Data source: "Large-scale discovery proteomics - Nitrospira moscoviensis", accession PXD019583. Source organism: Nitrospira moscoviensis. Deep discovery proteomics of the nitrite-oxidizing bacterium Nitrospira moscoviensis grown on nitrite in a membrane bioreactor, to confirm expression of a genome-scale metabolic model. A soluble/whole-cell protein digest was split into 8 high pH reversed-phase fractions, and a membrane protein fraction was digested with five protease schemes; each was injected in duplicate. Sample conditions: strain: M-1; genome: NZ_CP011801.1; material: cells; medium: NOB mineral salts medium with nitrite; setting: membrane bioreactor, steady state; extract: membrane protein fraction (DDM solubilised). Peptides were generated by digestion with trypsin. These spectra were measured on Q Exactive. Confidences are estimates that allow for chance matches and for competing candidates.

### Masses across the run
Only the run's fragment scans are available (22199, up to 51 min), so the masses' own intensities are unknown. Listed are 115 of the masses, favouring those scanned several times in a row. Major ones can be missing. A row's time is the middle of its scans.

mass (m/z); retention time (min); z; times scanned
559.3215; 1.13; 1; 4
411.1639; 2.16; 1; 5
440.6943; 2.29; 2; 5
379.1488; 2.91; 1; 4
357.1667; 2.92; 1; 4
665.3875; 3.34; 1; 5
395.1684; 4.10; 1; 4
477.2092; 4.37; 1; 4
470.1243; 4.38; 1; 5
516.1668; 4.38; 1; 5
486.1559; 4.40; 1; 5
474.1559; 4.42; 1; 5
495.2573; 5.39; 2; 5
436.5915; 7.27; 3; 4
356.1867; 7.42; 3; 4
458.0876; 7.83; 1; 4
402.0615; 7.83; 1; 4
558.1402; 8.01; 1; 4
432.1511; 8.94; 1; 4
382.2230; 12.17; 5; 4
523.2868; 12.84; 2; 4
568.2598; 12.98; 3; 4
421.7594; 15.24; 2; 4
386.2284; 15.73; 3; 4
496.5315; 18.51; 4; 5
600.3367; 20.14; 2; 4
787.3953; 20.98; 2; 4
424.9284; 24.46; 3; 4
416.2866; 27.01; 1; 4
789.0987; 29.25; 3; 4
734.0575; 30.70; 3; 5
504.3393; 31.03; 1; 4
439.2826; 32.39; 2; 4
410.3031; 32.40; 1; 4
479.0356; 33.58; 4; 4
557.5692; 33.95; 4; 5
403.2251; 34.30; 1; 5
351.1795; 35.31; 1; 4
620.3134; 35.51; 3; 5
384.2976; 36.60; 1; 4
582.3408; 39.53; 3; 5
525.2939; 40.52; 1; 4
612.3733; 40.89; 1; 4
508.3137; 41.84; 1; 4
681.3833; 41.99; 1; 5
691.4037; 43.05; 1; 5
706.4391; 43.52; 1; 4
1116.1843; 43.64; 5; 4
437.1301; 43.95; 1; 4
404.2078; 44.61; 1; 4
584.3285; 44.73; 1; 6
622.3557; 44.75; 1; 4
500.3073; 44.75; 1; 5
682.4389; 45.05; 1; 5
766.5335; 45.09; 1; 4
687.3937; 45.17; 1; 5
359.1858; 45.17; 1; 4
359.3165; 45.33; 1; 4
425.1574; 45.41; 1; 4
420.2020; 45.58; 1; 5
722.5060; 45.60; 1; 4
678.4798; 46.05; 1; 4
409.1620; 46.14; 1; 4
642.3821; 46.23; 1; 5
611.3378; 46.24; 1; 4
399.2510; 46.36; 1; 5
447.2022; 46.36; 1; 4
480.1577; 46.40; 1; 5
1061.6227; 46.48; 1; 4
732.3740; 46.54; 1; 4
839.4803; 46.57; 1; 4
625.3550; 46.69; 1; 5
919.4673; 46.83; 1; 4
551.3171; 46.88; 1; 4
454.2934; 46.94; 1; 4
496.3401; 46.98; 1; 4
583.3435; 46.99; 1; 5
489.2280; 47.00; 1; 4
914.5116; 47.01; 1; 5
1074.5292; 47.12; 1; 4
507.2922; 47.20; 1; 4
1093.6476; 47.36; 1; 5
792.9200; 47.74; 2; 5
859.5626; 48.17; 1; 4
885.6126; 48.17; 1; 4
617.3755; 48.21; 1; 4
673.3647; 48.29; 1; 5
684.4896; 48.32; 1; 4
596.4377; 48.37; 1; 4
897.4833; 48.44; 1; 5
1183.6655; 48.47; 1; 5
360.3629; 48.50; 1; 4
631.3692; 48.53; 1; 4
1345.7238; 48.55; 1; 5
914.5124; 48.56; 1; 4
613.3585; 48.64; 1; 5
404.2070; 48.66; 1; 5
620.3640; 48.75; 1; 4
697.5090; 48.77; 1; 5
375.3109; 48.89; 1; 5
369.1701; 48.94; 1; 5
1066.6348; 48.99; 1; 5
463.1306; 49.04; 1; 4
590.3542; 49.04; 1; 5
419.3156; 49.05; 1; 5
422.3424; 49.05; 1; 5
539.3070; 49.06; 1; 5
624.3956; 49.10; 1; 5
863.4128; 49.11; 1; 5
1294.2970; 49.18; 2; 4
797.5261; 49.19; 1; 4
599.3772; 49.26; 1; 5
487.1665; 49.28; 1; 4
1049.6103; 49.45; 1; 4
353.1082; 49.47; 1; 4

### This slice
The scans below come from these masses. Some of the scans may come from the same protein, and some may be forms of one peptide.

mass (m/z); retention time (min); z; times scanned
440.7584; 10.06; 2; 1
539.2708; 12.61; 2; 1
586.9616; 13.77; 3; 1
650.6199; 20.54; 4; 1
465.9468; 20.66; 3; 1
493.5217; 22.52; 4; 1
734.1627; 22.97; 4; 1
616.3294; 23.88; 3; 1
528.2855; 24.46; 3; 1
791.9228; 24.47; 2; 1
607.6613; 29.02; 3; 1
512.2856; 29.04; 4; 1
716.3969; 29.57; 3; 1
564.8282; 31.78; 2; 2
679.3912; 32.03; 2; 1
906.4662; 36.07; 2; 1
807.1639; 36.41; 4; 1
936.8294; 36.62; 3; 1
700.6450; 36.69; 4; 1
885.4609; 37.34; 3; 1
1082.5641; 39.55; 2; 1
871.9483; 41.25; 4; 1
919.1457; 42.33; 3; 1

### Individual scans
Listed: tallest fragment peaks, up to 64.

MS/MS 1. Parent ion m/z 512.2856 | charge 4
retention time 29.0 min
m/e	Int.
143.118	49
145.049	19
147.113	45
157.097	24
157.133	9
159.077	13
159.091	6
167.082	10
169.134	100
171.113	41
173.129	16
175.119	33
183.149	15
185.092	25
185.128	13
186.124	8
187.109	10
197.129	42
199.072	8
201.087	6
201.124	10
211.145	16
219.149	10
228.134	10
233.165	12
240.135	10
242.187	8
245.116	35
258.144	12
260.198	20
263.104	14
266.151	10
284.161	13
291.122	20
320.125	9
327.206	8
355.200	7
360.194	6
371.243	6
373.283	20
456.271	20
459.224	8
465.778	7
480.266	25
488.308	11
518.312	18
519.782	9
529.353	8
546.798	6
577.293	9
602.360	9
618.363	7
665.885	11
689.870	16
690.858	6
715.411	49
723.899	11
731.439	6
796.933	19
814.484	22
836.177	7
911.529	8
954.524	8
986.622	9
Ion assignments: a2 = 143.118; y1 = 147.113; b2 = 171.113; b3-H2O = 240.135; y2-H2O = 242.187; b3 = 258.144; y2 = 260.198; SPV-H2O internal = 266.151; SPV internal = 284.161; FDG internal = 320.125; a4 = 327.206; b4 = 355.200; y3 = 373.283; PVFD internal = 459.224; y4 = 488.308; y12(2+) = 665.885; y14(2+) = 796.933; y8 = 986.622
Potential peptides:
  VASPVFDGASEKEIKDLLK | confident
From: DNA-directed RNA polymerase subunit beta (rpoB, A0A0K2GAJ6)

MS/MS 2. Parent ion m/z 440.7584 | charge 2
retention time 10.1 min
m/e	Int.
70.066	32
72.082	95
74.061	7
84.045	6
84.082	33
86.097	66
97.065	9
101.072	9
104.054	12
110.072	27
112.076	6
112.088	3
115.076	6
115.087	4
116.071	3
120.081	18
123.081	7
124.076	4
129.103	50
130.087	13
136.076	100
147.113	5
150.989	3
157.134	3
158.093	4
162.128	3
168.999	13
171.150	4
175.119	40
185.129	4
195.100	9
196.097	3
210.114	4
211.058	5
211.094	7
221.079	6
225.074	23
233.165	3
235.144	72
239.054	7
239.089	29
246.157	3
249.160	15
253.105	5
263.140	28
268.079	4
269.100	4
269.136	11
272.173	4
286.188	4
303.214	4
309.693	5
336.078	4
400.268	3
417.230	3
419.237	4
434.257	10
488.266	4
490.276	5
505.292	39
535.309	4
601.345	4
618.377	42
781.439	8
Ion assignments: imm. V = 72.082; imm. K-NH3 = 84.082; imm. L/I = 86.097; imm. M = 104.054; imm. R-NH3 = 112.088; imm. Y = 136.076; IA-CO internal = 157.134; y1-NH3 = 158.093; y1 = 175.119; IA internal = 185.129; a2 = 235.144; b2 = 263.140; y2-NH3 = 286.188; y2 = 303.214; y5(2+) = 309.693; y3-NH3 = 417.230; y3 = 434.257; y4-NH3 = 488.266; y4 = 505.292; y5-NH3 = 601.345; y5 = 618.377; y6 = 781.439
Potential peptides:
  VYIAMKR | confident
From: DNA-directed RNA polymerase subunit beta (rpoB, A0A0K2GAJ6)

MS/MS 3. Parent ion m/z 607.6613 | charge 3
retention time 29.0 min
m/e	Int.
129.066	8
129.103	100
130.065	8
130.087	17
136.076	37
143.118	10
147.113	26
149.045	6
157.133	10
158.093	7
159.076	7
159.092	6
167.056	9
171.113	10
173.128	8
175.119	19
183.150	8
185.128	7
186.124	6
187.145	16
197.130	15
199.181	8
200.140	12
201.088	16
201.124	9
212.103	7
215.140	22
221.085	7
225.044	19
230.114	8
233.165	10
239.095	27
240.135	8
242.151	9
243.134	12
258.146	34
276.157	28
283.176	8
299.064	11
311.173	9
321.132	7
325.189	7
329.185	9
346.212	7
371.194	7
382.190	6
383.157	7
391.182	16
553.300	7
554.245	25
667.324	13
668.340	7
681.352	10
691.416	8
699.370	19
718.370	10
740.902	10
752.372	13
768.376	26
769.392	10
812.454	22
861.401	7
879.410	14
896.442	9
Ion assignments: y1-H2O = 129.103; y1-NH3 = 130.087; imm. Y = 136.076; y1 = 147.113; b2 = 200.140; y2-H2O = 258.146; y2 = 276.157; b3-H2O = 311.173; b3 = 329.185; EQI internal = 371.194; y3 = 391.182; b5-NH3 = 553.300; y4 = 554.245; y5 = 667.324; b6-H2O = 681.352; b6 = 699.370; y6 = 768.376; b7 = 812.454; y7-NH3 = 879.410; y7 = 896.442
Potential peptides:
  AKEQIEILQTLYDEK | confident
From: DNA-directed RNA polymerase subunit beta (rpoB, A0A0K2GAJ6)

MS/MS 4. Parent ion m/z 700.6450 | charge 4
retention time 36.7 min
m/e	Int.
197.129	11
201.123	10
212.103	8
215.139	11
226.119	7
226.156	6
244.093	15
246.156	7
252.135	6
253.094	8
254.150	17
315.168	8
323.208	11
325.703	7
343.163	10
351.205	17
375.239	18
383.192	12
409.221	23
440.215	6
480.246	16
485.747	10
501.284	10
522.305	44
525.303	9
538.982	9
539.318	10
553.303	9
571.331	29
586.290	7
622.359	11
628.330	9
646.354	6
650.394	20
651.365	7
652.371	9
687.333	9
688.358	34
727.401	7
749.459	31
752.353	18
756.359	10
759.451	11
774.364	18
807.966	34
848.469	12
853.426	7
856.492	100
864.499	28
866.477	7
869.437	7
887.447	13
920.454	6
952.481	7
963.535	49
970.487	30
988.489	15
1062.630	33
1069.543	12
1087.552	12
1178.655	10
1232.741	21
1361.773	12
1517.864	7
Ion assignments: VP internal = 197.129; SL internal = 201.123; LT internal = 215.139; b3 = 244.093; PPG internal = 252.135; PGV internal = 254.150; a4 = 315.168; y5(2+) = 325.703; b4 = 343.163; VPPG internal = 351.205; y6(2+) = 375.239; PGVE internal = 383.192; y3 = 409.221; PGVEG internal = 440.215; PPGVE internal = 480.246; b10-H2O(2+) = 485.747; y4 = 522.305; y15(3+) = 538.982; y15(3+)+i = 539.318; PGVEGI internal = 553.303; y16(3+) = 571.331; b6 = 586.290; y5 = 650.394; b7 = 687.333; y6 = 749.459; b8-H2O = 756.359; y14(2+) = 759.451; b8 = 774.364; y15(2+) = 807.966; y16(2+) = 856.492; y7 = 864.499; b9-H2O = 869.437; b9 = 887.447; b10-H2O = 970.487; b10 = 988.489; y9 = 1062.630; b11-H2O = 1069.543; b11 = 1087.552; y11 = 1232.741; y12 = 1361.773; y14 = 1517.864
Potential peptides:
  AGDVKDTSLTVPPGVEGIVVDVKIFSR picked at isotope +1 | confident
From: DNA-directed RNA polymerase subunit beta (rpoB, A0A0K2GAJ6)

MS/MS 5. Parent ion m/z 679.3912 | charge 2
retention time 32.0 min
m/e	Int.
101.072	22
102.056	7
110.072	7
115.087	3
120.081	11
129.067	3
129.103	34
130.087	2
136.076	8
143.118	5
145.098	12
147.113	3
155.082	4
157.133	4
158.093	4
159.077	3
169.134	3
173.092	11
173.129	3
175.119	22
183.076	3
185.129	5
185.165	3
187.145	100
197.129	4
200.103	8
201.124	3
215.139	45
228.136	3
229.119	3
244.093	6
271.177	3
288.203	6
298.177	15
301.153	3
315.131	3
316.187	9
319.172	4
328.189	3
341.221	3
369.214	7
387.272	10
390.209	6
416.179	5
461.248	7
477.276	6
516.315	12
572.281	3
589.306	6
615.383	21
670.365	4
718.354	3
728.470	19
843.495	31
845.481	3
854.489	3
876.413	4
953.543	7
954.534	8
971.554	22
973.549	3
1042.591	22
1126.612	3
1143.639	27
Ion assignments: imm. Q = 101.072; imm. E = 102.056; TA-CO internal = 145.098; TA-H2O internal = 155.082; y1-NH3 = 158.093; TA internal = 173.092; y1 = 175.119; a2 = 187.145; b2-H2O = 197.129; AQ internal = 200.103; DI-CO internal = 201.124; b2 = 215.139; DI internal = 229.119; QD internal = 244.093; y2-NH3 = 271.177; y2 = 288.203; b3-H2O = 298.177; TAQ internal = 301.153; AQD internal = 315.131; b3 = 316.187; DIV internal = 328.189; b4-H2O = 369.214; y3 = 387.272; TAQD internal = 416.179; y8-H2O(2+) = 477.276; y4 = 516.315; y5 = 615.383; y6 = 728.470; y7 = 843.495; y8-H2O = 953.543; y8-NH3 = 954.534; y8 = 971.554; y9 = 1042.591; y10-NH3 = 1126.612; y10 = 1143.639
Potential peptides:
  TLTAQDIVEVIR | confident
From: DNA-directed RNA polymerase subunit beta (rpoB, A0A0K2GAJ6)

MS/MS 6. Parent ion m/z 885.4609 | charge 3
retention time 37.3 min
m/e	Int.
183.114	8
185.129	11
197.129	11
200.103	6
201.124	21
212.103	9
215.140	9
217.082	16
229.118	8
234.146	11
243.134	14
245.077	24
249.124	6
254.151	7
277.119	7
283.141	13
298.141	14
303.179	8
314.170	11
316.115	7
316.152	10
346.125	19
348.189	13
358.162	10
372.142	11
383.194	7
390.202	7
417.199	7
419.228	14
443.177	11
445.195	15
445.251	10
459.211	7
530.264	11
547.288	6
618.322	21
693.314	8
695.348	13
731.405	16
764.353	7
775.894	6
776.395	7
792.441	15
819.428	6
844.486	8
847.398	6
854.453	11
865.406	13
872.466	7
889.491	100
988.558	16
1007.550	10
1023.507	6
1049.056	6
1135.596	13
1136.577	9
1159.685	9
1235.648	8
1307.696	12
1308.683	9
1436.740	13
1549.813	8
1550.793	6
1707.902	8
Ion assignments: b2-H2O = 183.114; b2 = 201.124; y2 = 234.146; b3-H2O = 298.141; AIE internal = 314.170; b3 = 316.152; TDE internal = 346.125; y3 = 348.189; DEI internal = 358.162; IEF internal = 390.202; a4 = 417.199; y4 = 419.228; b4 = 445.195; TDEI internal = 459.211; y5-NH3 = 530.264; y5 = 547.288; y6 = 618.322; y7 = 731.405; y8 = 844.486; y16(2+) = 854.453; y9 = 1007.550; y19(2+) = 1049.056; y12 = 1307.696; y13 = 1436.740; y14 = 1549.813; y16 = 1707.902
Potential peptides:
  VTDEIEFLSAIEGDKYIIAQANSK | confident
From: DNA-directed RNA polymerase subunit beta (rpoB, A0A0K2GAJ6)

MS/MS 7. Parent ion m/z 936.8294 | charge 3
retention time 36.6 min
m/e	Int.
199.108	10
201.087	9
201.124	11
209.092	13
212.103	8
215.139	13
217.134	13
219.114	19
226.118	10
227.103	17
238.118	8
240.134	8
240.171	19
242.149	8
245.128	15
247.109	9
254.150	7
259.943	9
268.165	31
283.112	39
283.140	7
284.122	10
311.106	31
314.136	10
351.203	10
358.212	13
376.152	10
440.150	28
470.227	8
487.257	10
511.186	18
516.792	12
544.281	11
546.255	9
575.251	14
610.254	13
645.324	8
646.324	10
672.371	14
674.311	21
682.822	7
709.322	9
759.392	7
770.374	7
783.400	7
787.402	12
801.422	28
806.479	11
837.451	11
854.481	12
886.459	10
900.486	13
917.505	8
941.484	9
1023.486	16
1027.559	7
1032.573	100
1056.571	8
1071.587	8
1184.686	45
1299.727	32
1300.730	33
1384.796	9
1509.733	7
Ion assignments: b2-CH4SO = 247.109; PGL internal = 268.165; a2 = 283.112; GEP internal = 284.122; b2 = 311.106; PES internal = 314.136; PFL internal = 358.212; b3-CH4SO = 376.152; b3 = 440.150; EPFL internal = 487.257; b4 = 511.186; y9(2+) = 516.792; b5-CH4SO = 546.255; b5 = 610.254; b6-CH4SO = 645.324; PESFNV internal = 674.311; b6 = 709.322; y7 = 806.479; y8-H2O = 917.505; b9 = 1023.486; y9 = 1032.573; y12 = 1299.727; y12+i = 1300.730; b13 = 1509.733
Potential peptides:
  M[+15.9949]YEAVVKGEPFLEPGLPESFNVLVK | fairly confident
From: DNA-directed RNA polymerase subunit beta (rpoB, A0A0K2GAJ6)

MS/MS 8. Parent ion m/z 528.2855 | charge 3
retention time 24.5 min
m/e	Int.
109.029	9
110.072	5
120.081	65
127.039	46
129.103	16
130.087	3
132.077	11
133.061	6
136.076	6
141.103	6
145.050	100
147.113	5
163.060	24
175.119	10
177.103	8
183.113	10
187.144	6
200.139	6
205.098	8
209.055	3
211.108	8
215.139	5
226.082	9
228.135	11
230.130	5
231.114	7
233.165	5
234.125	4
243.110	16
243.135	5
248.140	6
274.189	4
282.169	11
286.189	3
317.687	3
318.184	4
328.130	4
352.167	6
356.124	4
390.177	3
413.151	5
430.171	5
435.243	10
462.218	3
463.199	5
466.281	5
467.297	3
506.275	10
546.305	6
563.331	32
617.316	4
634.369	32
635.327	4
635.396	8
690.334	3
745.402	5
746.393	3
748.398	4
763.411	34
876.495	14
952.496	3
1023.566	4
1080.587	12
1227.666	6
Ion assignments: imm. F = 120.081; y1-H2O = 129.103; y1-NH3 = 130.087; imm. Y = 136.076; y1 = 147.113; a2 = 200.139; b2-NH3 = 211.108; b2 = 228.135; y4(2+) = 282.169; y2-NH3 = 286.189; y5(2+) = 317.687; GFI internal = 318.184; FGF internal = 352.167; NQF internal = 390.177; y3 = 466.281; y4-NH3 = 546.305; y4 = 563.331; y5 = 634.369; y6-H2O = 745.402; y6 = 763.411; y7 = 876.495; y8 = 1023.566; y9 = 1080.587; y10 = 1227.666
Potential peptides:
  INQFGFIEAPYRK | confident
From: DNA-directed RNA polymerase subunit beta (rpoB, A0A0K2GAJ6)

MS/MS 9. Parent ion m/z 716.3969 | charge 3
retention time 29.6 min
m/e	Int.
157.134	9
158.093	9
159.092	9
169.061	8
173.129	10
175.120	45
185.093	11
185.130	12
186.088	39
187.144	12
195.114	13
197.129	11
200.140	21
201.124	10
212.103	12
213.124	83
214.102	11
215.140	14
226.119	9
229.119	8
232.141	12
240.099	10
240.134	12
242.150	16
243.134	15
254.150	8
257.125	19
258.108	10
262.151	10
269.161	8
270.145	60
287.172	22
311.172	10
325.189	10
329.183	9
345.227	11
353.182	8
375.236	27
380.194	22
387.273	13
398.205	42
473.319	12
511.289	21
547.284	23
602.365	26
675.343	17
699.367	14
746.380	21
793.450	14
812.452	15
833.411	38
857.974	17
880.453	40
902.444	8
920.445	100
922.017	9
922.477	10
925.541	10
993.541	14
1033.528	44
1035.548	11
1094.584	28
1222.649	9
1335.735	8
Against scan 3, the neutral mass is about 326.21 Da heavier. Recurring here: scan 3's b2, b3, b6 and b7. Shifted by that mass: scan 3's y1 to 473.319 (y4 here), y2 to 602.365 (y5 here), y4 to 880.453 (y7 here), y5 to 993.541 (y8 here), y6 to 1094.584 (y9 here).
Ion assignments: y1-NH3 = 158.093; y1 = 175.120; b2 = 200.140; y2 = 232.141; b3-H2O = 311.172; b3 = 329.183; y3 = 345.227; y4 = 473.319; y5 = 602.365; b6 = 699.367; b7 = 812.452; y7 = 880.453; b8 = 925.541; y8 = 993.541; y9 = 1094.584; y10 = 1222.649; y11 = 1335.735
Potential peptides:
  AKEQIEILQTLYDEKIGR | confident
From: DNA-directed RNA polymerase subunit beta (rpoB, A0A0K2GAJ6)

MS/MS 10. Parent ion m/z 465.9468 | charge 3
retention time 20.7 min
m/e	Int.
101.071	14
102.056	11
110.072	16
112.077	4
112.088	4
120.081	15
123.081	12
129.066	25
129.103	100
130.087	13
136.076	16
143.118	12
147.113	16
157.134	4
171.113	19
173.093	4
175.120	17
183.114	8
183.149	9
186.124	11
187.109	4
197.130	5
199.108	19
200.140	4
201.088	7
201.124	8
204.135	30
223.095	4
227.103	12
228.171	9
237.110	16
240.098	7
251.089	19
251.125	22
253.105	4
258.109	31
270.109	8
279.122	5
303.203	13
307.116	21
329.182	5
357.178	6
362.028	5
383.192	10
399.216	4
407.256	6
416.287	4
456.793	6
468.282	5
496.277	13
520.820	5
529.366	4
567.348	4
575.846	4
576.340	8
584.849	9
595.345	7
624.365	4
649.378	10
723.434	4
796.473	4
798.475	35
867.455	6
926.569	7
Ion assignments: imm. E = 102.056; y1-H2O = 129.103; y1-NH3 = 130.087; a2 = 143.118; y1 = 147.113; b2 = 171.113; y2-H2O = 186.124; y2-NH3 = 187.109; y2 = 204.135; GAE-H2O internal = 240.098; GAE internal = 258.109; PGD internal = 270.109; y3 = 303.203; GAEV internal = 357.178; PGDI internal = 383.192; y4 = 416.287; PGDIL internal = 496.277; PGDILV internal = 595.345; y8 = 798.475; b9 = 867.455; y9 = 926.569
Potential peptides:
  IGAEVKPGDILVGK | confident
From: DNA-directed RNA polymerase subunit beta (rpoB, A0A0K2GAJ6)

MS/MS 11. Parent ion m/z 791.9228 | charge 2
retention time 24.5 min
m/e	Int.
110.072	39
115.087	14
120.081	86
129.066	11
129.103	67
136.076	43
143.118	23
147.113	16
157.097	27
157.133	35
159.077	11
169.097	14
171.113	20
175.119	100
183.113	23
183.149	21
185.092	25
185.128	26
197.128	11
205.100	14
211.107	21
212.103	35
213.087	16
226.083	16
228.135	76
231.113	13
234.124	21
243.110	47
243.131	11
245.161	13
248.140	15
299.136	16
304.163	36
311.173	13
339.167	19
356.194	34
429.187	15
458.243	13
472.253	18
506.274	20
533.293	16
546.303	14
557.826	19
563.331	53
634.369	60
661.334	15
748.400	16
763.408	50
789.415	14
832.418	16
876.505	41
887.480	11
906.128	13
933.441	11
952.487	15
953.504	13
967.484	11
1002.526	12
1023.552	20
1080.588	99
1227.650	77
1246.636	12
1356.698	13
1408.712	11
The same neutral mass as scan 8, at another charge and at about the same time. Shared peaks include that scan's y1, y4, y5, y6, y7, y8, y9 and y10.
Ion assignments: imm. F = 120.081; y1-H2O = 129.103; imm. Y = 136.076; y1 = 147.113; AP internal = 169.097; b2-NH3 = 211.107; b2 = 228.135; NQ internal = 243.110; b3-NH3 = 339.167; b3 = 356.194; y4-NH3 = 546.303; y4 = 563.331; y5 = 634.369; y6 = 763.408; y7 = 876.505; y8 = 1023.552; y9 = 1080.588; y10 = 1227.650
Potential peptides:
  INQFGFIEAPYRK | confident
From: DNA-directed RNA polymerase subunit beta (rpoB, A0A0K2GAJ6)

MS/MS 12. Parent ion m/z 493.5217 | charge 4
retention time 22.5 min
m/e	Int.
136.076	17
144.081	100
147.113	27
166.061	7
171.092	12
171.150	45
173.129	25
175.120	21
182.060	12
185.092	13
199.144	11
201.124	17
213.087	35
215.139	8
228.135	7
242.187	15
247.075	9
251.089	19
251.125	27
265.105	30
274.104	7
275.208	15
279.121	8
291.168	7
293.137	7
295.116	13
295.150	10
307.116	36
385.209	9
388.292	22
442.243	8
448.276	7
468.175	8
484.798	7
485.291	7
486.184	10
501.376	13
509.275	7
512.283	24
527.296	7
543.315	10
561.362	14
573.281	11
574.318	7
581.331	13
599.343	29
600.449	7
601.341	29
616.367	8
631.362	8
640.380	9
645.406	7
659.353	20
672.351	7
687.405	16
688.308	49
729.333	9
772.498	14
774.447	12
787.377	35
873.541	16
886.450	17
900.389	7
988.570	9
Ion assignments: y1 = 147.113; a2 = 171.150; b2 = 199.144; DTG internal = 274.104; y2 = 275.208; GDVI internal = 385.209; y3 = 388.292; GRDL internal = 442.243; PDTGD internal = 486.184; y4 = 501.376; b5 = 527.296; y10(2+) = 543.315; y5 = 600.449; b6 = 640.380; y7 = 772.498; y8 = 873.541; b8 = 886.450; y9 = 988.570
Potential peptides:
  VVGRDLMDPDTGDVILKK | confident
From: DNA-directed RNA polymerase subunit beta (rpoB, A0A0K2GAJ6)

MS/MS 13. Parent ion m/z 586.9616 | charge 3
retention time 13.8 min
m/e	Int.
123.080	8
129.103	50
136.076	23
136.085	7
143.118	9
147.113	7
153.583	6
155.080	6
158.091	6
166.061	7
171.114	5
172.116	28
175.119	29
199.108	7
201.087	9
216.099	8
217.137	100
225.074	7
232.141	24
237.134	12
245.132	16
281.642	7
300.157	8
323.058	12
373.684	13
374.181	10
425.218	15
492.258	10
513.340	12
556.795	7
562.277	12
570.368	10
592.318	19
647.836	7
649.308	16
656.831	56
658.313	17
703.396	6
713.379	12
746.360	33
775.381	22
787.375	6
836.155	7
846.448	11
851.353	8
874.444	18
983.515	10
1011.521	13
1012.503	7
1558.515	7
Ion assignments: imm. Y = 136.076; y1-NH3 = 158.091; y1 = 175.119; y4(2+) = 281.642; y6(2+) = 373.684; y3 = 425.218; y4 = 562.277; y5 = 649.308; b12-NH3(2+) = 658.313; y6 = 746.360; b7 = 775.381; a8 = 846.448; b8 = 874.444; a9 = 983.515; b9 = 1011.521
Potential peptides:
  AGFEVRDVHPSHYSR picked at isotope +2 | confident
From: DNA-directed RNA polymerase subunit beta (rpoB, A0A0K2GAJ6)

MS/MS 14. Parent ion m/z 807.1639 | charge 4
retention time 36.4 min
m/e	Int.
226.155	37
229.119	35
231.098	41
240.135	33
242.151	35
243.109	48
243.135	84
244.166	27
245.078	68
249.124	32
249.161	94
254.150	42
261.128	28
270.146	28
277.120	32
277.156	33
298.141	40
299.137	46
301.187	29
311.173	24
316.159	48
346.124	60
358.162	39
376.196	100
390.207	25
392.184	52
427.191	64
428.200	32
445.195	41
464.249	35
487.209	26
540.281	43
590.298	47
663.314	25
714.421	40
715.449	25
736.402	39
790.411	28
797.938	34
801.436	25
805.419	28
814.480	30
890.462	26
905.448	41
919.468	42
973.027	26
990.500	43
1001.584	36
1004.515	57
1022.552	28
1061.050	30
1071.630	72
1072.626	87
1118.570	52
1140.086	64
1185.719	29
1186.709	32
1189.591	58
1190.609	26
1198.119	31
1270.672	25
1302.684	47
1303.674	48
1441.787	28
Relative to scan 6, this peptide measures about 571.27 Da heavier. Recurring here: that scan's b4. Moved by the same mass: scan 6's y2 to 805.419 (y8 here), y3 to 919.468 (y9 here), y4 to 990.500 (y10 here), y5 to 1118.570 (y11 here), y6 to 1189.591 (y12 here).
Ion assignments: y7(3+) = 240.135; b3-H2O = 298.141; TDE internal = 346.124; DEI internal = 358.162; y4 = 376.196; IEF internal = 390.207; b4-H2O = 427.191; b4 = 445.195; DEIE internal = 487.209; y6 = 590.298; y8 = 805.419; y9 = 919.468; y10 = 990.500; y19(2+) = 1004.515; y20(2+) = 1061.050; y11 = 1118.570; y22(2+) = 1140.086; y12 = 1189.591; y13 = 1302.684
Potential peptides:
  VTDEIEFLSAIEGDKYIIAQANSKVDGSGR | fairly confident
From: DNA-directed RNA polymerase subunit beta (rpoB, A0A0K2GAJ6)

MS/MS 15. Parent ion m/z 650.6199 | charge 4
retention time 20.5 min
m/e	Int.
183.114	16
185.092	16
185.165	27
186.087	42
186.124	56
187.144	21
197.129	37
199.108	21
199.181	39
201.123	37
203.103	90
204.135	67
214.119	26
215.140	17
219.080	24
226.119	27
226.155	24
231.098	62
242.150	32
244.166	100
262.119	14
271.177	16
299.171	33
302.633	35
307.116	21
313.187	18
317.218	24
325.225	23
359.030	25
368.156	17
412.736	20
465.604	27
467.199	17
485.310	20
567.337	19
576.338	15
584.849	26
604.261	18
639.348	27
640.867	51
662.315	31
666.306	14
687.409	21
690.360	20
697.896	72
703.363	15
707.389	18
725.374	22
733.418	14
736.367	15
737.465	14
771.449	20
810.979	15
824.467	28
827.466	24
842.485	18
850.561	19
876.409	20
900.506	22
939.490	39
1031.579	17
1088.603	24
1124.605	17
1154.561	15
Ion assignments: y2-H2O = 186.124; y2 = 204.135; a3 = 271.177; b3 = 299.171; y3 = 317.218; y8(2+) = 412.736; y13(2+) = 639.348; y7 = 687.409; y15(2+) = 725.374; y8 = 824.467; y9 = 939.490
Potential peptides:
  IGQPVKKGQVLGDGPAIDHGELALGK picked at isotope +2 | fairly confident
From: DNA-directed RNA polymerase subunit beta (rpoB, A0A0K2GAJ6)

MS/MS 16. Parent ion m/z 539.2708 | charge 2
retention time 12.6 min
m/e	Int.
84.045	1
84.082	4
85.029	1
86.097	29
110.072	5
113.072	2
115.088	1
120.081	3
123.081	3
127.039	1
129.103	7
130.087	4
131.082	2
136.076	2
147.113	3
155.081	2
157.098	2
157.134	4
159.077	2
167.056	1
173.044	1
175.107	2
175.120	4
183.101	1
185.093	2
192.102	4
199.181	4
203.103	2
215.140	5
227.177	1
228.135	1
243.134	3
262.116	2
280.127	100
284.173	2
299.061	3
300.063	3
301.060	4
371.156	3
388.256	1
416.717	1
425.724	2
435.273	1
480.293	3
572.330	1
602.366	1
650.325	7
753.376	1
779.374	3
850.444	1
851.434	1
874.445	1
Ion assignments: none
Potential peptides: none found

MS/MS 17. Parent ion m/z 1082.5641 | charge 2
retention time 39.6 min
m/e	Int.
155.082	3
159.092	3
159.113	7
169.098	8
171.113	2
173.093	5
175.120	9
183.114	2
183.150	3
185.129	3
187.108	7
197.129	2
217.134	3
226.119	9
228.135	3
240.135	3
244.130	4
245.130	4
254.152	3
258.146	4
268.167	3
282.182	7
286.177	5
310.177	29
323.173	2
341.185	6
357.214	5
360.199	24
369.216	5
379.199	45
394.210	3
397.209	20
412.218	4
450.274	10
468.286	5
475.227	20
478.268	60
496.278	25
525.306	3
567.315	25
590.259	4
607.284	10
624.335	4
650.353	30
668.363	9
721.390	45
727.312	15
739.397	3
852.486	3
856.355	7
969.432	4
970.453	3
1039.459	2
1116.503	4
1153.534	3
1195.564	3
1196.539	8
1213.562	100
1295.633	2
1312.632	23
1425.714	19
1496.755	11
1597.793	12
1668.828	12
Ion assignments: AT-H2O internal = 155.082; VS-CO internal = 159.113; VS-H2O internal = 169.098; VA internal = 171.113; AT internal = 173.093; y1 = 175.120; a2 = 183.114; AL internal = 185.129; VS internal = 187.108; VP internal = 197.129; PF-CO internal = 217.134; ATA-H2O internal = 226.119; SVA-H2O internal = 240.135; ATA internal = 244.130; PF internal = 245.130; SVA internal = 258.146; VVS-H2O internal = 268.167; a3 = 282.182; VVS internal = 286.177; b3 = 310.177; VSVA internal = 357.214; y3 = 360.199; a4 = 369.216; b4-H2O = 379.199; b4 = 397.209; a5 = 468.286; y4 = 475.227; b5-H2O = 478.268; b5 = 496.278; b6 = 567.315; y5 = 590.259; y10(2+) = 607.284; b7-H2O = 650.353; b7 = 668.363; b8-H2O = 721.390; y6 = 727.312; b8 = 739.397; b9 = 852.486; y7 = 856.355; y8 = 969.432; y9 = 1116.503; y10-NH3 = 1196.539; y10 = 1213.562; y11 = 1312.632; y12 = 1425.714; y13 = 1496.755; y14 = 1597.793; y15 = 1668.828
Potential peptides:
  [-17.0265]-QVVSVATALVPFLEHDDANR | fairly confident
From: DNA-directed RNA polymerase subunit beta (rpoB, A0A0K2GAJ6)

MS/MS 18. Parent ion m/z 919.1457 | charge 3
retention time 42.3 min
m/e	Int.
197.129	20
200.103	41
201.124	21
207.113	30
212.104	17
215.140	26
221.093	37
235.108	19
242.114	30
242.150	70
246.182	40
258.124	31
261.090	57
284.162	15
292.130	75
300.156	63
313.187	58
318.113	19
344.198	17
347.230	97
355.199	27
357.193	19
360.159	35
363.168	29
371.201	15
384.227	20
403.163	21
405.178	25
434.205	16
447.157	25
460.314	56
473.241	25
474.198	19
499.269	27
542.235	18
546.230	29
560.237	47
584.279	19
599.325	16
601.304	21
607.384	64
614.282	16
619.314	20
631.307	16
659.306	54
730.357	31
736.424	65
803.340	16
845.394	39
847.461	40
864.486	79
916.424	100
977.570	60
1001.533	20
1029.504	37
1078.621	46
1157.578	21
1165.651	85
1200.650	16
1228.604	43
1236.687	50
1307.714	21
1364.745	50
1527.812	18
Ion assignments: TL-H2O internal = 197.129; QA internal = 200.103; TV internal = 201.124; AY-CO internal = 207.113; TL internal = 215.140; YG internal = 221.093; AY internal = 235.108; LQ internal = 242.150; y2 = 246.182; WA internal = 258.124; EM internal = 261.090; AYG internal = 292.130; b3 = 300.156; ALQ internal = 313.187; GEM internal = 318.113; y3 = 347.230; VWA internal = 357.193; MEV internal = 360.159; QAY internal = 363.168; ALQA internal = 384.227; QEF internal = 405.178; GEME internal = 447.157; y4 = 460.314; WALQ internal = 499.269; b5-H2O = 542.235; b5 = 560.237; y5 = 607.384; b6 = 659.306; y6 = 736.424; b7 = 845.394; y7-NH3 = 847.461; y7 = 864.486; b8 = 916.424; y8 = 977.570; b9 = 1029.504; y9 = 1078.621; b10 = 1157.578; y10 = 1165.651; b11 = 1228.604; y11 = 1236.687; y12 = 1307.714; y13 = 1364.745; y14 = 1527.812
Potential peptides:
  LGEMEVWALQAYGAASTLQEFLTVK | confident
From: DNA-directed RNA polymerase subunit beta (rpoB, A0A0K2GAJ6)

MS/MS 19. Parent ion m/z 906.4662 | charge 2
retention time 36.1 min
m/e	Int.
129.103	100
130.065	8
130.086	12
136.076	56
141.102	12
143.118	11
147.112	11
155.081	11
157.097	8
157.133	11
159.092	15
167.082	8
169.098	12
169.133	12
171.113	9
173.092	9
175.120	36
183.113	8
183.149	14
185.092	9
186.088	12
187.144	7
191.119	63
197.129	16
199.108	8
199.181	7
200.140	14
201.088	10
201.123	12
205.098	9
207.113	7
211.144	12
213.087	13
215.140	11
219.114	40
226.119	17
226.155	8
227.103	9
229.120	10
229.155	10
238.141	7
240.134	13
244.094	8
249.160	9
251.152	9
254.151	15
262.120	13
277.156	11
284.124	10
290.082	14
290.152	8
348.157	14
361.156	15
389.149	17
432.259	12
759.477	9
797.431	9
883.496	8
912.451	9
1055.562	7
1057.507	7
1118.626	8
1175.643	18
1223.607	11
Ion assignments: none
Potential peptides: unknown

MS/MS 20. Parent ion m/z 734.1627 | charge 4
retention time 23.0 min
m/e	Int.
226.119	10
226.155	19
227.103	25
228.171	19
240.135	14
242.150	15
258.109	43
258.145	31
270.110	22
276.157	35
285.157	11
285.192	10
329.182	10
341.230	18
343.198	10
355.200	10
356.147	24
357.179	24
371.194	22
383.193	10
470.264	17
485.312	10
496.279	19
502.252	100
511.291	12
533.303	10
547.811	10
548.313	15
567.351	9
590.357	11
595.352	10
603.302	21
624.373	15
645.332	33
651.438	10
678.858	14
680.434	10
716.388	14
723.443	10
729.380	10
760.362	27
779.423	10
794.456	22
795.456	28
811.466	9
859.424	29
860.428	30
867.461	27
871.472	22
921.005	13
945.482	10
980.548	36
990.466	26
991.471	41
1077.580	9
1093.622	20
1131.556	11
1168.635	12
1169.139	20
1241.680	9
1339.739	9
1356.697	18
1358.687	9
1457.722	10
Ion assignments: b3 = 242.150; GAE internal = 258.109; y2-H2O = 258.145; PGD internal = 270.110; y2 = 276.157; VGK internal = 285.192; a4 = 343.198; PEE internal = 356.147; GAEV internal = 357.179; b4 = 371.194; PGDI internal = 383.193; b5 = 470.264; PGDIL internal = 496.279; y4 = 502.252; y5 = 603.302; y12(2+) = 678.858; y6 = 716.388; y13(2+) = 729.380; y22(3+) = 779.423; b24(3+) = 811.466; b9 = 867.461; y16(2+) = 871.472; y17(2+) = 921.005; y8 = 945.482; b10 = 980.548; b11 = 1093.622; y10 = 1131.556; y22(2+) = 1168.635; y22(2+)+i = 1169.139; y12 = 1356.697
Potential peptides:
  IGAEVKPGDILVGKVTPKGETQLTPEEK | confident
From: DNA-directed RNA polymerase subunit beta (rpoB, A0A0K2GAJ6)
Another precursor seems to contribute: ALRPQIDKGNIMVDLNNER (3+), giving b3 = 341.230; y5 = 645.332; y6 = 760.362; b7 = 794.456; y7 = 859.424; y8 = 990.466

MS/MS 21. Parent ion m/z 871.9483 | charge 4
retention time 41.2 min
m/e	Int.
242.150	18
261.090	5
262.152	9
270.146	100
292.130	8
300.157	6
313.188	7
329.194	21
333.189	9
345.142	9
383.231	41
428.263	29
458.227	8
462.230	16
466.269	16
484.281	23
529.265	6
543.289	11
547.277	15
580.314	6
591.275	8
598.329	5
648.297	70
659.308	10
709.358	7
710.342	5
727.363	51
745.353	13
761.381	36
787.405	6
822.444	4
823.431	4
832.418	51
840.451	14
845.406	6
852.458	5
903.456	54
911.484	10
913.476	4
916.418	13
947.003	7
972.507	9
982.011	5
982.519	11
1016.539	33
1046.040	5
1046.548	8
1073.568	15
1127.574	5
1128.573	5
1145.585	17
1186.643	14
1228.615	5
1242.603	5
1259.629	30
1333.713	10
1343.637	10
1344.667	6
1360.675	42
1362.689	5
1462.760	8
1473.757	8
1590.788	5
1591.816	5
Ion assignments: AYG internal = 292.130; b3 = 300.157; ALQ internal = 313.188; y3 = 329.194; y4 = 428.263; y5 = 543.289; b6 = 659.308; y7 = 745.353; y14-NH3(2+) = 787.405; y15(2+) = 852.458; b8 = 916.418; y9 = 972.507; y18(2+) = 982.011; y18(2+)+i = 982.519; y20(2+) = 1046.040; y20(2+)+i = 1046.548; y10 = 1073.568; y21(2+) = 1127.574; y11 = 1186.643; b11 = 1228.615; y12 = 1333.713; b25-NH3(2+) = 1360.675; y13 = 1462.760; b15 = 1590.788; y29(2+) = 1591.816
Potential peptides:
  LGEMEVWALQAYGAASTLQEFLTVKSDDVPGR picked at isotope +3 | confident
From: DNA-directed RNA polymerase subunit beta (rpoB, A0A0K2GAJ6)

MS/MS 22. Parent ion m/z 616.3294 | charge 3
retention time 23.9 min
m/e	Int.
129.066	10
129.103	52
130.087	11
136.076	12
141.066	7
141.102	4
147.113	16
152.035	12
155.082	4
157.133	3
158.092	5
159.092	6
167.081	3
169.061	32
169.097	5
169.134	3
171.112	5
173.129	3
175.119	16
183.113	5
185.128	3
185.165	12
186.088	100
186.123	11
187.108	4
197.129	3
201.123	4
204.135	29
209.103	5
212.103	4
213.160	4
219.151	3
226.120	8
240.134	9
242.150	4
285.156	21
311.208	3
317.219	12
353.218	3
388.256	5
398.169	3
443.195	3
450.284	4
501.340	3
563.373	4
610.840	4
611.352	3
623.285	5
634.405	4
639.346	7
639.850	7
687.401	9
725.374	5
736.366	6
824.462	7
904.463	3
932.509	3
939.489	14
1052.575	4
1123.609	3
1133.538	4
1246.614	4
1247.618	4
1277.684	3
Ion assignments: y1-H2O = 129.103; y1-NH3 = 130.087; PA-CO internal = 141.102; y1 = 147.113; GP internal = 155.082; AI-CO internal = 157.133; a2 = 158.092; b2-NH3 = 169.061; PA internal = 169.097; LG internal = 171.112; AI internal = 185.128; VL-CO internal = 185.165; b2 = 186.088; y2-H2O = 186.123; y2-NH3 = 187.108; y2 = 204.135; VL internal = 213.160; GPA internal = 226.120; ALG internal = 242.150; b3 = 285.156; y3 = 317.219; y4 = 388.256; y5 = 501.340; y12(2+) = 610.840; y13(2+) = 639.346; y13(2+)+i = 639.850; y7 = 687.401; y15(2+) = 725.374; y8 = 824.462; y9 = 939.489; y10 = 1052.575; y11 = 1123.609; y13 = 1277.684
Potential peptides:
  GQVLGDGPAIDHGELALGK | confident
From: DNA-directed RNA polymerase subunit beta (rpoB, A0A0K2GAJ6)

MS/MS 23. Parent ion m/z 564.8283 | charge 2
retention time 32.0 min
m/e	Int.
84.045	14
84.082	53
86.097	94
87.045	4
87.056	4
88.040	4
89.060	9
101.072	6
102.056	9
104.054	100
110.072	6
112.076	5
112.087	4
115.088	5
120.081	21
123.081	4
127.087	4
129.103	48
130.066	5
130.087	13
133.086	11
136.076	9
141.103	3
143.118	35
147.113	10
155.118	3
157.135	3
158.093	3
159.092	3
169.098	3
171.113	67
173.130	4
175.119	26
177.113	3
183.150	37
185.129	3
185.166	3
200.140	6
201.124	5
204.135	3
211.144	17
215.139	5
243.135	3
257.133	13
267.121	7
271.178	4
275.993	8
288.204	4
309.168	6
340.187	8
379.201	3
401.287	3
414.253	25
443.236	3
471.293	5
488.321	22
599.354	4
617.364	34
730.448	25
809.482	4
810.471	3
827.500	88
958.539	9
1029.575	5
Ion assignments: imm. E-H2O = 84.045; imm. L/I = 86.097; imm. E = 102.056; imm. M = 104.054; imm. R-NH3 = 112.087; a2 = 143.118; y1-NH3 = 158.093; b2 = 171.113; SL-CO internal = 173.130; y1 = 175.119; PL-CO internal = 183.150; SL internal = 201.124; PL internal = 211.144; LE-CO internal = 215.139; LE internal = 243.135; y2-NH3 = 271.178; y2 = 288.204; PLE internal = 340.187; y3 = 401.287; y7(2+) = 414.253; y4-NH3 = 471.293; y4 = 488.321; y5-H2O = 599.354; y5 = 617.364; y6 = 730.448; y7-H2O = 809.482; y7-NH3 = 810.471; y7 = 827.500; y8 = 958.539; y9 = 1029.575
Potential peptides:
  VAMPLESLLR | confident
From: Uncharacterized protein (NITMOv2_1149, A0A0K2G9G4)

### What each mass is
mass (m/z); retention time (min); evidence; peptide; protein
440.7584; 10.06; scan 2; VYIAMKR; rpoB
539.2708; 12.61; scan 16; unknown; -
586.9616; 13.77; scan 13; AGFEVRDVHPSHYSR picked at isotope +2; rpoB
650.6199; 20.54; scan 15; IGQPVKKGQVLGDGPAIDHGELALGK picked at isotope +2; rpoB
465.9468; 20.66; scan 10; IGAEVKPGDILVGK; rpoB
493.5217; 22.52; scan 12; VVGRDLMDPDTGDVILKK; rpoB
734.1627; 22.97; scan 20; IGAEVKPGDILVGKVTPKGETQLTPEEK; rpoB
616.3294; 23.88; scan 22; GQVLGDGPAIDHGELALGK; rpoB
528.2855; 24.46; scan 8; INQFGFIEAPYRK; rpoB
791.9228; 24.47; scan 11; INQFGFIEAPYRK; rpoB
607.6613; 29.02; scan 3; AKEQIEILQTLYDEK; rpoB
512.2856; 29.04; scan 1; VASPVFDGASEKEIKDLLK; rpoB
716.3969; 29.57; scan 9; AKEQIEILQTLYDEKIGR; rpoB
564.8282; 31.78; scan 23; VAMPLESLLR; Uncharacterized protein (A0A0K2G9G4)
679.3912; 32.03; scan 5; TLTAQDIVEVIR; rpoB
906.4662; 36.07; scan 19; unknown; -
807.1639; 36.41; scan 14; VTDEIEFLSAIEGDKYIIAQANSKVDGSGR; rpoB
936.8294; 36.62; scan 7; M[+15.9949]YEAVVKGEPFLEPGLPESFNVLVK; rpoB
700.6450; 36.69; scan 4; AGDVKDTSLTVPPGVEGIVVDVKIFSR picked at isotope +1; rpoB
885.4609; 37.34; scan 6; VTDEIEFLSAIEGDKYIIAQANSK; rpoB
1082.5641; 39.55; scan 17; [-17.0265]-QVVSVATALVPFLEHDDANR; rpoB
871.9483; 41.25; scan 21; LGEMEVWALQAYGAASTLQEFLTVKSDDVPGR picked at isotope +3; rpoB
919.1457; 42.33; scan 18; LGEMEVWALQAYGAASTLQEFLTVK; rpoB

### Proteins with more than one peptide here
- Scans 1, 2, 3, 4, 5, 6, 7, 8, 9, 10, 11, 12, 13, 14, 15, 17, 18, 20, 21 and 22: 19 peptides of DNA-directed RNA polymerase subunit beta (rpoB, A0A0K2GAJ6). These scans cover residues 426-437, 550-564, 588-600, 606-635, 666-685, 781-806, 881-908, 918-944, 991-1008, 1046-1063, 1080-1086, 1156-1174, 1244-1275 and 1278-1302 of its 1318 residues.